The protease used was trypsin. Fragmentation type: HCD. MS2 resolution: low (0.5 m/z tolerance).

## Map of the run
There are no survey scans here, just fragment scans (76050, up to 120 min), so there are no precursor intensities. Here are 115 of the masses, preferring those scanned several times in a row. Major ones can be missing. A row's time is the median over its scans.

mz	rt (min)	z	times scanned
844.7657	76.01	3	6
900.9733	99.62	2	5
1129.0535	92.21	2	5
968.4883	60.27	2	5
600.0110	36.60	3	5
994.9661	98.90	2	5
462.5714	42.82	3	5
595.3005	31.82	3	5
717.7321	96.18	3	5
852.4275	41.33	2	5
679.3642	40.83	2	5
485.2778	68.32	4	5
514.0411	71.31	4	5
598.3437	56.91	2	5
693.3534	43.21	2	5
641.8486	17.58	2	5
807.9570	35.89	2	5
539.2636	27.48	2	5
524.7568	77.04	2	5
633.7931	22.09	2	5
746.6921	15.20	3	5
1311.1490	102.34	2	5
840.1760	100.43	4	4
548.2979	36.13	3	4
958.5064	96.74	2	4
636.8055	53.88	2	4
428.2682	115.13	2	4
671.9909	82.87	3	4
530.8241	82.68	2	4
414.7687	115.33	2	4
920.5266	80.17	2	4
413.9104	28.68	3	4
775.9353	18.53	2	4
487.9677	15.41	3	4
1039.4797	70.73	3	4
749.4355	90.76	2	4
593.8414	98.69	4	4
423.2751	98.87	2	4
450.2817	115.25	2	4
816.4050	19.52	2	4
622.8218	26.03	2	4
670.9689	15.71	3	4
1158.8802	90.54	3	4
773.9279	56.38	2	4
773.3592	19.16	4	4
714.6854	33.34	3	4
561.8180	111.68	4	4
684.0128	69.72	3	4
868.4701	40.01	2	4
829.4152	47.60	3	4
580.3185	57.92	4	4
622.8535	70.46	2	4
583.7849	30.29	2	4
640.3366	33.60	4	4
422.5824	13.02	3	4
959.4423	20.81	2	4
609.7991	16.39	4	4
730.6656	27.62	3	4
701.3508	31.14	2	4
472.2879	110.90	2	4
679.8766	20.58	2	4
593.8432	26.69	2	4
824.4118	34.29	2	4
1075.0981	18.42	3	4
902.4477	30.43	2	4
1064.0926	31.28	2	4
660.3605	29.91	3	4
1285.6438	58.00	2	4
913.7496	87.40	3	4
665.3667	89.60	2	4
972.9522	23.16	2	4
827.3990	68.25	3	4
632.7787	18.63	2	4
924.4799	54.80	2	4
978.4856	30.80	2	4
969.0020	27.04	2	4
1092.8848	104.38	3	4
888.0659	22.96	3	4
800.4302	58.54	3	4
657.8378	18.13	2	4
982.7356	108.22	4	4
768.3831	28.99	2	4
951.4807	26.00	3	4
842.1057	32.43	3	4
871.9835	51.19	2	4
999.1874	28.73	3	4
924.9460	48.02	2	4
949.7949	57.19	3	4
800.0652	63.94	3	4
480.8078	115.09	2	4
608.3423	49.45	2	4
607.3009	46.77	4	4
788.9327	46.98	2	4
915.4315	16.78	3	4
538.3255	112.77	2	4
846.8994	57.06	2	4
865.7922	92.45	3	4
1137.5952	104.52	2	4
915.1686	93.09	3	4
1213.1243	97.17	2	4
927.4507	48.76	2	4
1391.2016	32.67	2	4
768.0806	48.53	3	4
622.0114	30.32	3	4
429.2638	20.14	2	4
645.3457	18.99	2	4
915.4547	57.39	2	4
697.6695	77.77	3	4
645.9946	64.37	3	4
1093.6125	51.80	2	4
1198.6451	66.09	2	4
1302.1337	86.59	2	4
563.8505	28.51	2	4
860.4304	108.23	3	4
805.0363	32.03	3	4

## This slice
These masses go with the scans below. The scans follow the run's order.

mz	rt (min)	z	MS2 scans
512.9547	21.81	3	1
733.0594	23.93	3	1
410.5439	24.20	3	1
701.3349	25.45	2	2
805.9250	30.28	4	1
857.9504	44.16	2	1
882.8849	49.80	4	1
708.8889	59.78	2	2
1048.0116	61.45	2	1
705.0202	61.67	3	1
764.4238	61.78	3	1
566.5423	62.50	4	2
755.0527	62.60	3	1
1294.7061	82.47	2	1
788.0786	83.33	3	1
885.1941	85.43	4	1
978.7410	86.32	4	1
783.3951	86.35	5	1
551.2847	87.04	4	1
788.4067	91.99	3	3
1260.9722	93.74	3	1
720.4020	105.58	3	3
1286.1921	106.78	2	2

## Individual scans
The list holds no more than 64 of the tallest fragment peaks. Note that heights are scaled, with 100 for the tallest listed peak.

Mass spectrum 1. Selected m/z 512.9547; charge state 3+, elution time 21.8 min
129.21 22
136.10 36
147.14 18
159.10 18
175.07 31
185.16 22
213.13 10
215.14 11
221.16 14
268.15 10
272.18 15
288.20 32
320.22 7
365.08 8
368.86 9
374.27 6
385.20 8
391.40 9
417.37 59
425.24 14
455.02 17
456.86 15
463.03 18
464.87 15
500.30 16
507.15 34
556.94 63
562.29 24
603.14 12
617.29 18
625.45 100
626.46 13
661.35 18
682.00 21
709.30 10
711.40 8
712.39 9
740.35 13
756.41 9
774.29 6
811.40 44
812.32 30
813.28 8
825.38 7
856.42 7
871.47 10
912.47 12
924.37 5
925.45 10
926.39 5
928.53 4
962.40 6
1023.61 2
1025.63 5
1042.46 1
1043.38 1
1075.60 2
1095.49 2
Identified fragments:
  756.41 y6+
  912.47 y7+
  456.86 y7++
  556.94 y9++
  425.24 b4+
  213.13 b4++
  391.40 b7++
  1023.61 b9+
  374.27 b10+++
  147.14 a2+
  175.07 b2+ or y1+
  288.20 y2+ or b3+
  455.02 y11+++ or b12+++
  682.00 b12++ or y11++
What it could be:
#1 SSIHVTRLEPELR: very high

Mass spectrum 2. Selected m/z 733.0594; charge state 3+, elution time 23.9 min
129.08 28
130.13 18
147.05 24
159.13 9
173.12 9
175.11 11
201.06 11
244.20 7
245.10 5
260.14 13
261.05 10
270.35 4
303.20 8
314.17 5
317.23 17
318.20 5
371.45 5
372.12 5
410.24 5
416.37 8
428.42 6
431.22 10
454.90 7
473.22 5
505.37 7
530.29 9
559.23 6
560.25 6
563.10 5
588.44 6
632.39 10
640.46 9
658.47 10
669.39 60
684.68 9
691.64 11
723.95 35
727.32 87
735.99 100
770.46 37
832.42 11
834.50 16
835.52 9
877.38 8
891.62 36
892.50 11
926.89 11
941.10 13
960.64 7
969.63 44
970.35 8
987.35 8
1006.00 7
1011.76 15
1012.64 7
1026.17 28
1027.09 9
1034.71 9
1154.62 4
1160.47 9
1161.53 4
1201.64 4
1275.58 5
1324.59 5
Identified fragments: none made
What it could be: unassigned

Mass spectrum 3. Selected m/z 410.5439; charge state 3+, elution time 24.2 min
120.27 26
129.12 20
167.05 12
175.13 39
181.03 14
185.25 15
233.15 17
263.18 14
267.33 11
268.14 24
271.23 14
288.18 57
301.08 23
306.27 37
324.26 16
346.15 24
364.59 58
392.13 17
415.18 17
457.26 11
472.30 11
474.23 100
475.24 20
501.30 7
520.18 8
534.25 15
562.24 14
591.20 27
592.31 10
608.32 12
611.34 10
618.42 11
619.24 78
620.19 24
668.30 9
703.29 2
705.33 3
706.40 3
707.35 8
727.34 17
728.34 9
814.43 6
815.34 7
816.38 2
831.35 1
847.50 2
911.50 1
Identified fragments:
  175.13 y1+
  288.18 y2+
  474.23 y4+
  611.34 y5+
  306.27 y5++
  668.30 y6+
  815.34 y7+
  268.14 b2+
  415.18 b3+
  562.24 b4+
  619.24 b5+
  457.26 y4-NH3+
  301.08 b5-H2O++
  534.25 a4+
  475.24 y4+ M+1
  620.19 b5+ M+1
  816.38 y7+ M+1
What it could be:
#1 (pyro)-QRFFGHGELR: very high

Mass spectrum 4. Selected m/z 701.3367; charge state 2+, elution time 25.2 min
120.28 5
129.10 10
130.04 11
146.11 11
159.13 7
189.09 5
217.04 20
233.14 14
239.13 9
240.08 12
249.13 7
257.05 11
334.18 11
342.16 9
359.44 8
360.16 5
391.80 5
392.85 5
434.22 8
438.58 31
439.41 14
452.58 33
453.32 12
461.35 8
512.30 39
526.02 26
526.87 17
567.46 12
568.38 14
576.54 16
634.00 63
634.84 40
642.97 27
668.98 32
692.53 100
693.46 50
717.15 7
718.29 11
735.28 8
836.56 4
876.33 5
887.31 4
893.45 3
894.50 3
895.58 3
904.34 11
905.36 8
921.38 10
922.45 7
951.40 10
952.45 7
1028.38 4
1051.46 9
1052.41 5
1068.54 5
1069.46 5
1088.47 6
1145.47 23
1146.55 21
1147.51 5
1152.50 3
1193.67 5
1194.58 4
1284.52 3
Identified fragments:
  233.14 y2+
  334.18 y3+
  951.40 y7+
  1088.47 y8+
  1145.47 y9+
  257.05 b2+
  735.28 b6+
  921.38 b7+
  461.35 b7++
  1068.54 b8+
  1284.52 b10+
  642.97 b10++
  239.13 b2-H2O+
  240.08 b2-NH3+
  434.22 b4-NH3+
  718.29 b6-NH3+
  904.34 b7-NH3+
  1051.46 b8-NH3+
  1152.50 b9-NH3+
  893.45 a7+
  692.53 precursor-H2O++
  159.13 Imm-W
  905.36 b7-NH3+ M+1
  922.45 b7+ M+1
  952.45 y7+ M+1
  1052.41 b8-NH3+ M+1
  1146.55 y9+ M+1
What it could be:
#1 QQGHRQWFTDV: very high

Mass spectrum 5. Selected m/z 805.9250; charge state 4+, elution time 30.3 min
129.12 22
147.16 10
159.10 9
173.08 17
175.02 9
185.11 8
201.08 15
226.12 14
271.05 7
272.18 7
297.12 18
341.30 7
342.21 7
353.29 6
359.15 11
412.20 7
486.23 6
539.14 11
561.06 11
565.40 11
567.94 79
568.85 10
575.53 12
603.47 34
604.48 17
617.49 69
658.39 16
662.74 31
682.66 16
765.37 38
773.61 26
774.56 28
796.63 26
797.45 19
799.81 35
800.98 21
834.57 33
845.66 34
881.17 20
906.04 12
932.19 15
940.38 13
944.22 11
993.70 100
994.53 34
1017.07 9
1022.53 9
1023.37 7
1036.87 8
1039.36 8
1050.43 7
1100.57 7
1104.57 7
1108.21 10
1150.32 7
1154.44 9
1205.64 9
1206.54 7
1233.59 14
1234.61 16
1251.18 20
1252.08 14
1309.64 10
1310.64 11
Identified fragments:
  175.02 y1+
  1022.53 y9+
  1309.64 y12+
  845.66 y16++
  881.17 y17++
  993.70 y19++
  662.74 y19+++
  940.38 b7+
  539.14 b8++
  567.94 b9++
  1233.59 b10+
  617.49 b10++
  765.37 b13++
  906.04 b16++
What it could be:
#1 IHRQIYEHGVPQAPLAVTGETEKTGTMVR as its M+2 isotope: high

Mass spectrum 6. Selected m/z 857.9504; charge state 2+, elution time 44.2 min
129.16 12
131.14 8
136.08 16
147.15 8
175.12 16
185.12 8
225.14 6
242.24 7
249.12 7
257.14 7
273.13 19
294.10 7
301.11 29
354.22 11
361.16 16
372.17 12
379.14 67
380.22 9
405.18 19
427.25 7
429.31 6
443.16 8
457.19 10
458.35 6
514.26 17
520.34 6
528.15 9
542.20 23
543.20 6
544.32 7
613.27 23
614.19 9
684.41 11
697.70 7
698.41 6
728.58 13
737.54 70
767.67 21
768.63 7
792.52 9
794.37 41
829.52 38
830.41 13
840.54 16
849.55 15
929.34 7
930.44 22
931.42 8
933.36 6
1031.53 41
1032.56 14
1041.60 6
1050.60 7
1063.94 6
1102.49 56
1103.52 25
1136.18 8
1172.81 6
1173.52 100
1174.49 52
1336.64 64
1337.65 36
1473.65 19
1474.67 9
Identified fragments:
  175.12 y1+
  405.18 y3+
  520.34 y4+
  829.52 y7+
  930.44 y8+
  1031.53 y9+
  1102.49 y10+
  1173.52 y11+
  1336.64 y12+
  1473.65 y13+
  737.54 y13++
  242.24 b2+
  379.14 b3+
  542.20 b4+
  613.27 b5+
  684.41 b6+
  257.14 y2-NH3+
  792.52 y14-H2O++
  225.14 b2-NH3+
  361.16 b3-H2O+
  514.26 a4+
  136.08 Imm-Y
  380.22 b3+ M+1
  543.20 b4+ M+1
  614.19 b5+ M+1
  830.41 y7+ M+1
  931.42 y8+ M+1
  1032.56 y9+ M+1
  1103.52 y10+ M+1
  1174.49 y11+ M+1
  1337.65 y12+ M+1
  1474.67 y13+ M+1
What it could be:
#1 LQHYAATTPIVDMVR: very high

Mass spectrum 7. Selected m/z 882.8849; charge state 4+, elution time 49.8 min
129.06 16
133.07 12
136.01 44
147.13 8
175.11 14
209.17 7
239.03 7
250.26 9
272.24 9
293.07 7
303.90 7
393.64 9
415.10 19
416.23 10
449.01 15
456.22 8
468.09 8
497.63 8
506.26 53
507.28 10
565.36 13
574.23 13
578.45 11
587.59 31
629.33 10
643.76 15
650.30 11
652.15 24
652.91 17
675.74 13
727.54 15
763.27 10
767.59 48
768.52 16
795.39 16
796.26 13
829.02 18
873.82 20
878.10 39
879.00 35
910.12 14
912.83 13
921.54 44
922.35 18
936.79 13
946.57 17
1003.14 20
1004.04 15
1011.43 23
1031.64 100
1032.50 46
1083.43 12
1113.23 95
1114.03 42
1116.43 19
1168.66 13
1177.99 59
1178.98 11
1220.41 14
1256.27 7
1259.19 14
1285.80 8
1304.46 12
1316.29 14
Identified fragments:
  175.11 y1+
  795.39 y7+
  727.54 y12++
  921.54 y16++
  1003.14 y17++
  1031.64 y18++
  1113.23 y19++
  1177.99 y20++
  1259.19 y21++
  1316.29 y22++
  239.03 b2+
  1011.43 b8+
  506.26 b8++
  587.59 b9++
  936.79 b15++
  1116.43 b18++
  1168.66 y20-H2O++
  136.01 Imm-Y
What it could be:
#1 HTHDDYQNYEYGYSVSDRQQFVGEFTGER as its M+1 isotope: very high

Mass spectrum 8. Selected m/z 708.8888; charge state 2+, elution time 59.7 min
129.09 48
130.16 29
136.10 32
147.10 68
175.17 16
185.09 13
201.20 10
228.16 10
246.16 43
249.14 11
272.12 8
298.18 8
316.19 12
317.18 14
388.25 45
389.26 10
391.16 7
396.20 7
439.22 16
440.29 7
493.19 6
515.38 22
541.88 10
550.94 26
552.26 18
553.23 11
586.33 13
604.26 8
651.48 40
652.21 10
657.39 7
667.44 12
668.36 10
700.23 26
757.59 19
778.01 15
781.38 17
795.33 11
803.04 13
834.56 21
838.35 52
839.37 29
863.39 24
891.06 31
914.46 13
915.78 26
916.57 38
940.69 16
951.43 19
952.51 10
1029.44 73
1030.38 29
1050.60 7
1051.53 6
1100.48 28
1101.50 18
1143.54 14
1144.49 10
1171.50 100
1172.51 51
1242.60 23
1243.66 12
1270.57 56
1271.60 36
Identified fragments:
  147.10 y1+
  246.16 y2+
  317.18 y3+
  388.25 y4+
  604.26 y6+
  651.48 y12++
  316.19 b3+
  914.46 b8+
  1029.44 b9+
  515.38 b9++
  1100.48 b10+
  1171.50 b11+
  1270.57 b12+
  129.09 y1-H2O+
  228.16 y2-H2O+
  185.09 b2-H2O+
  298.18 b3-H2O+
  795.33 b7-H2O+
  1143.54 a11+
  1242.60 a12+
  586.33 b11++ or y6-H2O+
  389.26 y4+ M+1
  1030.38 b9+ M+1
  1172.51 b11+ M+1
  1271.60 b12+ M+1
What it could be:
#1 DSIIRDLTDAAVK: very high

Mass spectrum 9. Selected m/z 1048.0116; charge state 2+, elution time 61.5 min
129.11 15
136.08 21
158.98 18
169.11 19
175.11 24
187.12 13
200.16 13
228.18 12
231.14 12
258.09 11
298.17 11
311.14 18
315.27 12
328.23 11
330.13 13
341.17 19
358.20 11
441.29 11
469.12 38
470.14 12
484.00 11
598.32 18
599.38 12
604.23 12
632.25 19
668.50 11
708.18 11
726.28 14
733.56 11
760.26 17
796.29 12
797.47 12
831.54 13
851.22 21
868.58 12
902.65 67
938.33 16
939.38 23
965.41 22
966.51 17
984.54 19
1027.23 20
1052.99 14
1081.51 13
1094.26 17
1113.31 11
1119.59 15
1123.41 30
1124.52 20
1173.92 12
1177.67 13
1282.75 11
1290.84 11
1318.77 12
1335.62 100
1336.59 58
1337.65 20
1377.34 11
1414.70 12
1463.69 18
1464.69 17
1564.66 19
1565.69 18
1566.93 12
Identified fragments:
  175.11 y1+
  938.33 y8+
  1123.41 y10+
  1335.62 y12+
  668.50 y12++
  1463.69 y13+
  902.65 y16++
  129.11 b2+
  632.25 b6+
  760.26 b7+
  604.23 a6+
  136.08 Imm-Y
  158.98 Imm-W
  1124.52 y10+ M+1
  1336.59 y12+ M+1
  1464.69 y13+ M+1
What it could be:
#1 GAYPGWQPDANSPVMHLVR: very high

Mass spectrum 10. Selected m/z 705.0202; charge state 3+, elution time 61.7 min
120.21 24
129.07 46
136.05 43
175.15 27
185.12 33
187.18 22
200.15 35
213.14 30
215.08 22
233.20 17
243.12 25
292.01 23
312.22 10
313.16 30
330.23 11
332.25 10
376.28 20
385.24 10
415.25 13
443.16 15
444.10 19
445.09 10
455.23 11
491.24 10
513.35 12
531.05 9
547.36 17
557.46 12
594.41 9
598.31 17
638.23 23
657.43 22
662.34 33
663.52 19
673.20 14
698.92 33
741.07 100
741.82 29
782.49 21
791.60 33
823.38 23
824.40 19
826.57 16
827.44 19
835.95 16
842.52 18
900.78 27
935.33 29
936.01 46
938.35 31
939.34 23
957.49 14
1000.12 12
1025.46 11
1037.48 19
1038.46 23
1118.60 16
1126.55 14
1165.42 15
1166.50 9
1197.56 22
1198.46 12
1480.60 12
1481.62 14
Identified fragments:
  175.15 y1+
  376.28 y3+
  491.24 y4+
  638.23 y5+
  823.38 y7+
  938.35 y8+
  1037.48 y9+
  657.43 y11++
  1481.62 y13+
  741.07 y13++
  791.60 y14++
  827.44 y15++
  900.78 y16++
  957.49 y17++
  662.34 y18+++
  200.15 b2+
  313.16 b3+
  443.16 b4-NH3+
  513.35 b5-H2O+
  782.49 b8-H2O+
  698.92 precursor-H2O+++
  120.21 Imm-F
  939.34 y8+ M+1
What it could be:
#1 QAIFATPAFQ(deam)VDGKFDNSR: moderate
#2 QAIFATPAFQVDGKFDNSR as its M+1 isotope: very low

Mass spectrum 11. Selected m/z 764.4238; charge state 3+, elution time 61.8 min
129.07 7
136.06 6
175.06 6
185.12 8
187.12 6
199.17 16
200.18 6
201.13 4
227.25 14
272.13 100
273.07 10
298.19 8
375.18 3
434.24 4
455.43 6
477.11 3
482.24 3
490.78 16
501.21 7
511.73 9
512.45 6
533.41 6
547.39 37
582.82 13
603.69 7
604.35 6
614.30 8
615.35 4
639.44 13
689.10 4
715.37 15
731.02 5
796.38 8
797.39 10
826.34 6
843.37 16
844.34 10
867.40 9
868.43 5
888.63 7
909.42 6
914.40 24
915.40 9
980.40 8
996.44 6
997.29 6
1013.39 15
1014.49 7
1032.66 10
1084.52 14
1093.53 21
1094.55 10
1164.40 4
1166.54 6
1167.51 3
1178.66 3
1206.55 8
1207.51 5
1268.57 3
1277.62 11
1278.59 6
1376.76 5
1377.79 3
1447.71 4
Identified fragments:
  175.06 y1+
  272.13 y2+
  915.40 y8+
  227.25 b2+
  298.19 b3+
  797.39 b7+
  511.73 b9++
  1093.53 b10+
  547.39 b10++
  1206.55 b11+
  603.69 b11++
  1277.62 b12+
  639.44 b12++
  1376.76 b13+
  1447.71 b14+
  826.34 y7-H2O+
  996.44 y9-H2O+
  796.38 y15-H2O++
  715.37 b14-H2O++
  199.17 a2+
  1094.55 b10+ M+1
  1207.51 b11+ M+1
  1278.59 b12+ M+1
  1377.79 b13+ M+1
What it could be:
#1 LLAIDRDPQAIAVAKTIDDPR: high

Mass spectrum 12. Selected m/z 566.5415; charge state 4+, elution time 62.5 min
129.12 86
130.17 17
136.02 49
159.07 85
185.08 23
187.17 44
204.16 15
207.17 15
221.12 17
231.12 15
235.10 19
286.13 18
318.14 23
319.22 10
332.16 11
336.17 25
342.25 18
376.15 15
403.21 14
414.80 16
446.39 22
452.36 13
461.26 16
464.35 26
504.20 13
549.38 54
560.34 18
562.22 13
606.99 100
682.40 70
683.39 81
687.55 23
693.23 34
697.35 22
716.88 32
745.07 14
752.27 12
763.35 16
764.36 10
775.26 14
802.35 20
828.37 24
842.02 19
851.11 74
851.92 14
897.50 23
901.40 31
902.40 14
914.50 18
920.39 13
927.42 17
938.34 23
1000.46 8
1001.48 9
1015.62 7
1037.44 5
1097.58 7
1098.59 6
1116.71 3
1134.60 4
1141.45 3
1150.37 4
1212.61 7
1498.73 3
Identified fragments:
  204.16 y2+
  332.16 y3+
  461.26 y4+
  231.12 y4++
  560.34 y5+
  697.35 y6+
  828.37 y7+
  414.80 y7++
  927.42 y8+
  464.35 y8++
  1097.58 y10+
  549.38 y10++
  1212.61 y11+
  606.99 y11++
  745.07 y13++
  802.35 y14++
  851.11 y15++
  693.23 y18+++
  716.88 y19+++
  187.17 b2+
  775.26 b7+
  938.34 b8+
  129.12 y1-H2O+
  842.02 y15-H2O++
  920.39 b8-H2O+
  159.07 a2+
  562.22 precursor-H2O++++
  136.02 Imm-Y
  1098.59 y10+ M+1
What it could be:
#1 DATFKPDYLDGLVMHVEKGK: very high

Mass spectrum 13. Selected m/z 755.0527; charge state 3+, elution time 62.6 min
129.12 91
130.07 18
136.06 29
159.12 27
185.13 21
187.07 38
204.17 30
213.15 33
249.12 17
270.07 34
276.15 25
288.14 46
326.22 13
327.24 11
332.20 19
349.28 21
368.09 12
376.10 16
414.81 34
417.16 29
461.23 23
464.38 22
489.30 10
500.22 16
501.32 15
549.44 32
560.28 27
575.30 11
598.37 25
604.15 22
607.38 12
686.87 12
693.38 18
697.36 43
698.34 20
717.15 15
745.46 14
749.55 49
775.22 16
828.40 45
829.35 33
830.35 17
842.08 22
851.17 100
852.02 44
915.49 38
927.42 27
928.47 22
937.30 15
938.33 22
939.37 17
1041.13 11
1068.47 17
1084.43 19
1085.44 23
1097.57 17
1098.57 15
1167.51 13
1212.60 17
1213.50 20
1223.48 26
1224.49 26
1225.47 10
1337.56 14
Same neutral mass as scan 12, in a different charge state and at about the same time. Shared peaks include scan 12's y7+, y7++, y8+, y8++, y10+, y10++, y11+ and y15++.
Identified fragments:
  204.17 y2+
  332.20 y3+
  461.23 y4+
  560.28 y5+
  697.36 y6+
  349.28 y6++
  828.40 y7+
  414.81 y7++
  927.42 y8+
  464.38 y8++
  1097.57 y10+
  549.44 y10++
  1212.60 y11+
  851.17 y15++
  187.07 b2+
  288.14 b3+
  938.33 b8+
  1223.48 b11+
  129.12 y1-H2O+
  842.08 y15-H2O++
  270.07 b3-H2O+
  417.16 b4-H2O+
  159.12 a2+
  136.06 Imm-Y
  698.34 y6+ M+1
What it could be:
#1 DATFKPDYLDGLVMHVEKGK: very high

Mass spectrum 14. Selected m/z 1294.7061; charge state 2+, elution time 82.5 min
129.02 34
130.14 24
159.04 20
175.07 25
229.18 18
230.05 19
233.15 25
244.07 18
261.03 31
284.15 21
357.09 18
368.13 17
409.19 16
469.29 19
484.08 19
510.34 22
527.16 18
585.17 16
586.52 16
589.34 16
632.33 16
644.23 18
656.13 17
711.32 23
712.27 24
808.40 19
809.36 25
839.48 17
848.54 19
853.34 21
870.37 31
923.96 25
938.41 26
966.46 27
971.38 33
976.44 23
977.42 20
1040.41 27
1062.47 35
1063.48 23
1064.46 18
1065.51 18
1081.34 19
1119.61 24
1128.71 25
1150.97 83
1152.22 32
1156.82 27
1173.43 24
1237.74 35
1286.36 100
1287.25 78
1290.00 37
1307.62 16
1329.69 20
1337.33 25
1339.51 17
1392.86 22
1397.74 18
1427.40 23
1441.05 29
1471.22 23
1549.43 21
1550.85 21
Identified fragments:
  409.19 y3+
  510.34 y4+
  711.32 y7+
  839.48 y8+
  469.29 b4+
  809.36 b7+
  938.41 b8+
  1307.62 b11+
  129.02 y1-H2O+
  229.18 y2-NH3+
  1392.86 a12+
What it could be:
#1 QALRQLVEQQILESIQGSGTYVK: high

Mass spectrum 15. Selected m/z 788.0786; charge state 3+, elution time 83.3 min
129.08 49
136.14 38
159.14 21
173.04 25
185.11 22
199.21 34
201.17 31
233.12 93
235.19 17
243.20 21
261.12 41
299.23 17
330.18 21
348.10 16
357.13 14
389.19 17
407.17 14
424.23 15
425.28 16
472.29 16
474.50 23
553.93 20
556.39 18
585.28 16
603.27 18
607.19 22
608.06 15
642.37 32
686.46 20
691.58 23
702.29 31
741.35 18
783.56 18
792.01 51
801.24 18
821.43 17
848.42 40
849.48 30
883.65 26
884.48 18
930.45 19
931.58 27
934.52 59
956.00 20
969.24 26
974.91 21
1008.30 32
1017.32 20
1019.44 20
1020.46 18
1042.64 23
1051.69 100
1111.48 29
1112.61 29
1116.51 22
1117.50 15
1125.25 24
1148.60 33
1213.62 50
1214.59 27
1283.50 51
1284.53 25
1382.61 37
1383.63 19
Identified fragments:
  424.23 y4+
  1111.48 y11+
  556.39 y11++
  1283.50 y13+
  642.37 y13++
  1382.61 y14+
  741.35 y15++
  792.01 y16++
  848.42 y17++
  934.52 y19++
  1008.30 y20++
  1051.69 y21++
  1125.25 y22++
  261.12 b2+
  348.10 b3+
  129.08 y1-H2O+
  407.17 y4-NH3+
  1042.64 y21-H2O++
  330.18 b3-H2O+
  233.12 a2+
  136.14 Imm-Y
  1284.53 y13+ M+1
  1383.63 y14+ M+1
What it could be:
#1 IFSFTALTVVGDGNGRVGFGYGK: very high

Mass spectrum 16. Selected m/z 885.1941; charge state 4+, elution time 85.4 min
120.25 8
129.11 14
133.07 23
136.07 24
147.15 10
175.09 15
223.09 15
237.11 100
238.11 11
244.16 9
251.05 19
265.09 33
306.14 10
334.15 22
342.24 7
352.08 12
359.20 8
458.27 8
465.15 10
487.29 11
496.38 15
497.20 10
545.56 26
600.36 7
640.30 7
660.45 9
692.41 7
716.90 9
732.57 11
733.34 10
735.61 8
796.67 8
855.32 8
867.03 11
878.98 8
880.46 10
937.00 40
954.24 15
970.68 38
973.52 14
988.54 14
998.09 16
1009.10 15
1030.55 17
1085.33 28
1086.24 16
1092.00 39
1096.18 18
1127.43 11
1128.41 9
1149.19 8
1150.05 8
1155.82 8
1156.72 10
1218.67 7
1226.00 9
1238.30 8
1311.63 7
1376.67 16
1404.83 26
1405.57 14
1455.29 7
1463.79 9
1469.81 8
Identified fragments:
  147.15 y1+
  359.20 y3+
  496.38 y4+
  306.14 y5++
  988.54 y8+
  640.30 y10++
  1376.67 y11+
  732.57 y12++
  796.67 y13++
  1085.33 y18++
  1149.19 y19++
  937.00 y23+++
  265.09 b2+
  352.08 b3+
  973.52 b16++
  129.11 y1-H2O+
  342.24 y3-NH3+
  334.15 b3-H2O+
  237.11 a2+
  487.29 a4+
  600.36 a5+
  1469.81 a12+
  1092.00 y27+++ or b27-H2O+++
  1463.79 y12+ or b24++
  880.46 precursor-H2O++++
  120.25 Imm-F
  136.07 Imm-Y
What it could be:
#1 TYSYLTPDLWKETVFTKSPYQEFTDHLVK as its M+1 isotope: high

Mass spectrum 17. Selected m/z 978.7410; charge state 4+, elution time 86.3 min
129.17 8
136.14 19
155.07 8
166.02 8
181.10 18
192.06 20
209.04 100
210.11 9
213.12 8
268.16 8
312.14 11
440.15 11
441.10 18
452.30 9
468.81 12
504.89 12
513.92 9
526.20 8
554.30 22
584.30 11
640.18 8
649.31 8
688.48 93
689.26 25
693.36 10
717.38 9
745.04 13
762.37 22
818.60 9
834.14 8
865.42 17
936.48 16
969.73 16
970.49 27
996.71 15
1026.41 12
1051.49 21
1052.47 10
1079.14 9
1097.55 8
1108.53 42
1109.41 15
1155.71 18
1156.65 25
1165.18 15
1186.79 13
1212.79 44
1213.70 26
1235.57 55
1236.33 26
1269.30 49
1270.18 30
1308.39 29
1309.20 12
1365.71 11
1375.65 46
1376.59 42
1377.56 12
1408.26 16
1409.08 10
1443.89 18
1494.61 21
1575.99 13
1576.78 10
Identified fragments:
  452.30 y4+
  693.36 y6+
  865.42 y8+
  936.48 y9+
  468.81 y9++
  1051.49 y10+
  526.20 y10++
  1108.53 y11+
  1375.65 y14+
  688.48 y14++
  745.04 y15++
  1186.79 y23++
  834.14 y24+++
  1308.39 y25++
  1408.26 y27++
  1443.89 y28++
  1494.61 y29++
  996.71 y29+++
  1575.99 y30++
  1235.57 y35+++
  209.04 b2+
  762.37 b7+
  1026.41 b9+
  513.92 b9++
  1097.55 b10+
  1212.79 b22++
  1269.30 b23++
  181.10 a2+
  649.31 b6+ or b12++
  136.14 Imm-Y
  1052.47 y10+ M+1
  1109.41 y11+ M+1
  1376.59 y14+ M+1
What it could be:
#1 AHPDVELYTASIDQGLNEHGYIIPGLGDAGDKIFGTK: very high

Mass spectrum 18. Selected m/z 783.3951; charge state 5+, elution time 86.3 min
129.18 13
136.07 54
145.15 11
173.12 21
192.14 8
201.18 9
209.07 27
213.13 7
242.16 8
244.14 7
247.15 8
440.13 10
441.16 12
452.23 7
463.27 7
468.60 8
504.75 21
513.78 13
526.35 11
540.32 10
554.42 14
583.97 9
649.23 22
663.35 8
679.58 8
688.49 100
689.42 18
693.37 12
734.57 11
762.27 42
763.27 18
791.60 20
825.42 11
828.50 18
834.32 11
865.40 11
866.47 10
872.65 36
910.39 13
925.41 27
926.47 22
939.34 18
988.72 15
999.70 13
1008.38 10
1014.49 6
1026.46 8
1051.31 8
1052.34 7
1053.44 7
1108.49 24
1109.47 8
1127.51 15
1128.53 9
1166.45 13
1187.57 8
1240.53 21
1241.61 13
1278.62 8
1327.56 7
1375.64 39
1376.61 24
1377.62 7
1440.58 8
Identified fragments:
  452.23 y4+
  693.37 y6+
  865.40 y8+
  526.35 y10++
  1108.49 y11+
  1278.62 y13+
  1375.64 y14+
  688.49 y14++
  791.60 y23+++
  834.32 y24+++
  872.65 y25+++
  910.39 y26+++
  939.34 y27+++
  209.07 b2+
  649.23 b6+
  762.27 b7+
  925.41 b8+
  463.27 b8++
  1026.46 b9+
  513.78 b9++
  1008.38 b9-H2O+
  1166.45 b11-H2O+
  136.07 Imm-Y
  763.27 b7+ M+1
  1109.47 y11+ M+1
  1376.61 y14+ M+1
What it could be:
#1 AHPDVELYTASIDQGLNEHGYIIPGLGDAGDKIFGTK as its M+1 isotope: moderate
#2 AHPDVELYTASIDQGLN(deam)EHGYIIPGLGDAGDKIFGTK: very low

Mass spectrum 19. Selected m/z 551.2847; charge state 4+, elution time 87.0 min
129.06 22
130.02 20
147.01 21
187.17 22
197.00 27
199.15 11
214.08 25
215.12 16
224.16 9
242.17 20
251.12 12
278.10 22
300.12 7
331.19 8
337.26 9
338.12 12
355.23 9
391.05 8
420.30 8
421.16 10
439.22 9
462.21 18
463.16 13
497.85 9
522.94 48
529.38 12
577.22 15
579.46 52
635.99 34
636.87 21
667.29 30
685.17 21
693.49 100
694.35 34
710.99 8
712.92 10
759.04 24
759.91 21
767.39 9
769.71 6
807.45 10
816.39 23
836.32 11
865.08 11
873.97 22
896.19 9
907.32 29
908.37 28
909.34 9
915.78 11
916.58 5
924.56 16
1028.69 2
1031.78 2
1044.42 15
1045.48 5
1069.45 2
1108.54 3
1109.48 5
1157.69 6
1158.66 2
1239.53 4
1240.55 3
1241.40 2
Identified fragments:
  147.01 y1+
  278.10 y2+
  391.05 y3+
  462.21 y4+
  577.22 y5+
  836.32 y7+
  907.32 y8+
  635.99 y11++
  693.49 y12++
  759.04 y13++
  242.17 b2+
  355.23 b3+
  685.17 b6+
  816.39 b7+
  129.06 y1-H2O+
  224.16 b2-H2O+
  337.26 b3-H2O+
  338.12 b3-NH3+
  439.22 b4-NH3+
  667.29 b6-H2O+
  214.08 a2+
  522.94 y9++ or b9++
  579.46 y10++ or b10++
  1044.42 b9+ or y9+
What it could be:
#1 QLLTDNMDILHAMKDALMK as its M+1 isotope: high

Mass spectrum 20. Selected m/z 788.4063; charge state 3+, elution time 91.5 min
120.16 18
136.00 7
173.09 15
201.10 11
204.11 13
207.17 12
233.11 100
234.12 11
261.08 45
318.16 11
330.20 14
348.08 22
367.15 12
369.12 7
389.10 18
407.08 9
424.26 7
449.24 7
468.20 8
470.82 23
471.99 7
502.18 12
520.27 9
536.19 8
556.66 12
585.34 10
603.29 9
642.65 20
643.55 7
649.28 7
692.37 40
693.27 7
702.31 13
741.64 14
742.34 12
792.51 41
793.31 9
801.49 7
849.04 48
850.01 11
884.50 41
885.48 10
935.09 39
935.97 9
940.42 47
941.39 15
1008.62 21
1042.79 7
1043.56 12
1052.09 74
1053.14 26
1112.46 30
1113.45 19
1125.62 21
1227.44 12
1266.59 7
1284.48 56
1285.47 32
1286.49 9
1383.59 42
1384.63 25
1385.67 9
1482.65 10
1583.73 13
Against scan 15, this peptide measures about 0.98 Da heavier. The peaks in common include that scan's y4+, y11++, y13++, y15++, y16++, y20++, y21++ and y22++.
Identified fragments:
  204.11 y2+
  367.15 y3+
  424.26 y4+
  940.42 y9+
  470.82 y9++
  1112.46 y11+
  556.66 y11++
  1227.44 y12+
  1284.48 y13+
  642.65 y13++
  1383.59 y14+
  692.37 y14++
  1482.65 y15+
  741.64 y15++
  1583.73 y16+
  792.51 y16++
  849.04 y17++
  884.50 y18++
  935.09 y19++
  1008.62 y20++
  1052.09 y21++
  1125.62 y22++
  261.08 b2+
  348.08 b3+
  407.08 y4-NH3+
  1266.59 y13-H2O+
  330.20 b3-H2O+
  649.28 b6-H2O+
  233.11 a2+
  120.16 Imm-F
  136.00 Imm-Y
  941.39 y9+ M+1
  1113.45 y11+ M+1
  1285.47 y13+ M+1
  1384.63 y14+ M+1
What it could be:
#1 IFSFTALTVVGDGN(deam)GRVGFGYGK: high

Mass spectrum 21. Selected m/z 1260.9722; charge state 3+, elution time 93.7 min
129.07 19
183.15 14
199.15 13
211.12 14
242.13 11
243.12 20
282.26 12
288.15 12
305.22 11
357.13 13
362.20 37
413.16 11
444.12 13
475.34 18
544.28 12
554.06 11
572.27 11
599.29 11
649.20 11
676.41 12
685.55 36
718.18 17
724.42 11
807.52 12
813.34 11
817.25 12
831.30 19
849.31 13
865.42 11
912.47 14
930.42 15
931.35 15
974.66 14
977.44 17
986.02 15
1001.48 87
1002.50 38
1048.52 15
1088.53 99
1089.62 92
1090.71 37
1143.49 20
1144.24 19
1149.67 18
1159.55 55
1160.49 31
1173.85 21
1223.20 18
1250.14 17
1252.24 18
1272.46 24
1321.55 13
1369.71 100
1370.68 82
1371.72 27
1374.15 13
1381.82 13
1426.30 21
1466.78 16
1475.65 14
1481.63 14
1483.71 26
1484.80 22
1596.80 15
Identified fragments:
  305.22 y3+
  362.20 y4+
  475.34 y5+
  1001.48 y10+
  1088.53 y11+
  1159.55 y12+
  1369.71 y14+
  685.55 y14++
  1483.71 y15+
  1252.24 y23++
  1475.65 y27++
  718.18 b8+
  831.30 b9+
  930.42 b10+
  1596.80 b30++
  129.07 y1-H2O+
  357.13 b4-H2O+
  444.12 b5-H2O+
  813.34 b9-H2O+
  288.15 b3+ or y3-NH3+
  1002.50 y10+ M+1
  1160.49 y12+ M+1
  1370.68 y14+ M+1
  1484.80 y15+ M+1
What it could be:
#1 ADTSSQGALVFLSKDYEIENQNPLASPTNTLLGSAK as its M+1 isotope: low
#2 ADTSSQGALVFLSKDYEIENQN(deam)PLASPTNTLLGSAK: very low
#3 ADTSSQGALVFLSKDYEIEN(deam)QNPLASPTNTLLGSAK: very low

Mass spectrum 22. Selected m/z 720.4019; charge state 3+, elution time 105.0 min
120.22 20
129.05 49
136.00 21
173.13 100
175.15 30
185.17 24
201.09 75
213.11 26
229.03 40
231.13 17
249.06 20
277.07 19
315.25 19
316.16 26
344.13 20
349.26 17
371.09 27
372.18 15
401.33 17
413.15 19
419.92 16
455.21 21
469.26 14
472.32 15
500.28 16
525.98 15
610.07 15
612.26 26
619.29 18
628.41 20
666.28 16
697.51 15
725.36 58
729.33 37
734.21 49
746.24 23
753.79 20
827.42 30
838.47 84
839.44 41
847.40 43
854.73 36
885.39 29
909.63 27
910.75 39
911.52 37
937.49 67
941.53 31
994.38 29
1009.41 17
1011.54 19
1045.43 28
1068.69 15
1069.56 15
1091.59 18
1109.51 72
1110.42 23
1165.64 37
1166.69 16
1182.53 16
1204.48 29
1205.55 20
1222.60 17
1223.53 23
Identified fragments:
  175.15 y1+
  371.09 y3+
  472.32 y4+
  619.29 y5+
  734.21 y6+
  847.40 y7+
  994.38 y8+
  1109.51 y9+
  1222.60 y10+
  136.00 b2++
  612.26 b6+
  725.36 b7+
  838.47 b8+
  419.92 b8++
  937.49 b9+
  469.26 b9++
  525.98 b10++
  1165.64 b11+
  455.21 y4-NH3+
  839.44 b8+ M+1
  1110.42 y9+ M+1
  1166.69 b11+ M+1
What it could be:
#1 LRDLGGLIVIDFIDM(ox)TPVR: very high

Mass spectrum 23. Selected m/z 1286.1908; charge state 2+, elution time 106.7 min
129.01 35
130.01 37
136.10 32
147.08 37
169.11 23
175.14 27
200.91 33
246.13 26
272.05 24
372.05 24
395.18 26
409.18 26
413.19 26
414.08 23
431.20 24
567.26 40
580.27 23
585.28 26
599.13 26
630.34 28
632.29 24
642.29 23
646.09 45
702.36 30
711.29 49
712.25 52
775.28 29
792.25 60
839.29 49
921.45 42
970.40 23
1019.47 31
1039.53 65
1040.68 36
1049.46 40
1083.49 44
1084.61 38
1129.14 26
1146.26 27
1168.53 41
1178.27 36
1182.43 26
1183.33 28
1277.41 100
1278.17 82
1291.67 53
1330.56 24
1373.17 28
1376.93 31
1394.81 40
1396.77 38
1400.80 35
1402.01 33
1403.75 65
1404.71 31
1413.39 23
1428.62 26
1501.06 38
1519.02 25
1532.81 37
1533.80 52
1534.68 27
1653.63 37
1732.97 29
Relative to scan 14, this peptide measures about 17.03 Da lighter. Recurring here: scan 14's y3+, y7+ and y8+. Shifted by that mass: that scan's b8+ to 921.45.
Identified fragments:
  147.08 y1+
  246.13 y2+
  409.18 y3+
  567.26 y5+
  711.29 y7+
  839.29 y8+
  1039.53 y10+
  1168.53 y11+
  585.28 y11++
  1394.81 y13+
  580.27 b5+
  921.45 b8+
  1049.46 b9+
  1403.75 b12+
  702.36 b12++
  1532.81 b13+
  1732.97 b15+
  129.01 y1-H2O+
  130.01 y1-NH3+
  632.29 y12-H2O++
  775.28 b7-NH3+
  1277.41 precursor-H2O++
  136.10 Imm-Y
  1040.68 y10+ M+1
  1404.71 b12+ M+1
What it could be:
#1 (pyro)-QALRQLVEQQILESIQGSGTYVK: very high

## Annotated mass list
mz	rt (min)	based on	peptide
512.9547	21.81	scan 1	SSIHVTRLEPELR
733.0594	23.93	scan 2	not assigned
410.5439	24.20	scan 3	(pyro)-QRFFGHGELR
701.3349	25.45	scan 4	QQGHRQWFTDV
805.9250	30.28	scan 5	IHRQIYEHGVPQAPLAVTGETEKTGTMVR as its M+2 isotope
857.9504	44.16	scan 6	LQHYAATTPIVDMVR
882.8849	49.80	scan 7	HTHDDYQNYEYGYSVSDRQQFVGEFTGER as its M+1 isotope
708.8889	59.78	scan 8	DSIIRDLTDAAVK
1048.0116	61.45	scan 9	GAYPGWQPDANSPVMHLVR
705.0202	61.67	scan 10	QAIFATPAFQ(deam)VDGKFDNSR (uncertain)
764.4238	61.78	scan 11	LLAIDRDPQAIAVAKTIDDPR
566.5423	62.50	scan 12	DATFKPDYLDGLVMHVEKGK
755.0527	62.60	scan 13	DATFKPDYLDGLVMHVEKGK
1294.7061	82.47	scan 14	QALRQLVEQQILESIQGSGTYVK
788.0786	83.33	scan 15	IFSFTALTVVGDGNGRVGFGYGK
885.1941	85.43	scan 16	TYSYLTPDLWKETVFTKSPYQEFTDHLVK as its M+1 isotope
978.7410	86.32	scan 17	AHPDVELYTASIDQGLNEHGYIIPGLGDAGDKIFGTK
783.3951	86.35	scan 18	AHPDVELYTASIDQGLNEHGYIIPGLGDAGDKIFGTK as its M+1 isotope (uncertain)
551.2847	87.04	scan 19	QLLTDNMDILHAMKDALMK as its M+1 isotope
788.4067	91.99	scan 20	IFSFTALTVVGDGN(deam)GRVGFGYGK
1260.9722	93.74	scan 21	ADTSSQGALVFLSKDYEIENQNPLASPTNTLLGSAK as its M+1 isotope (uncertain)
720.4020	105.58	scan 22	LRDLGGLIVIDFIDM(ox)TPVR
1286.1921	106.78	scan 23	(pyro)-QALRQLVEQQILESIQGSGTYVK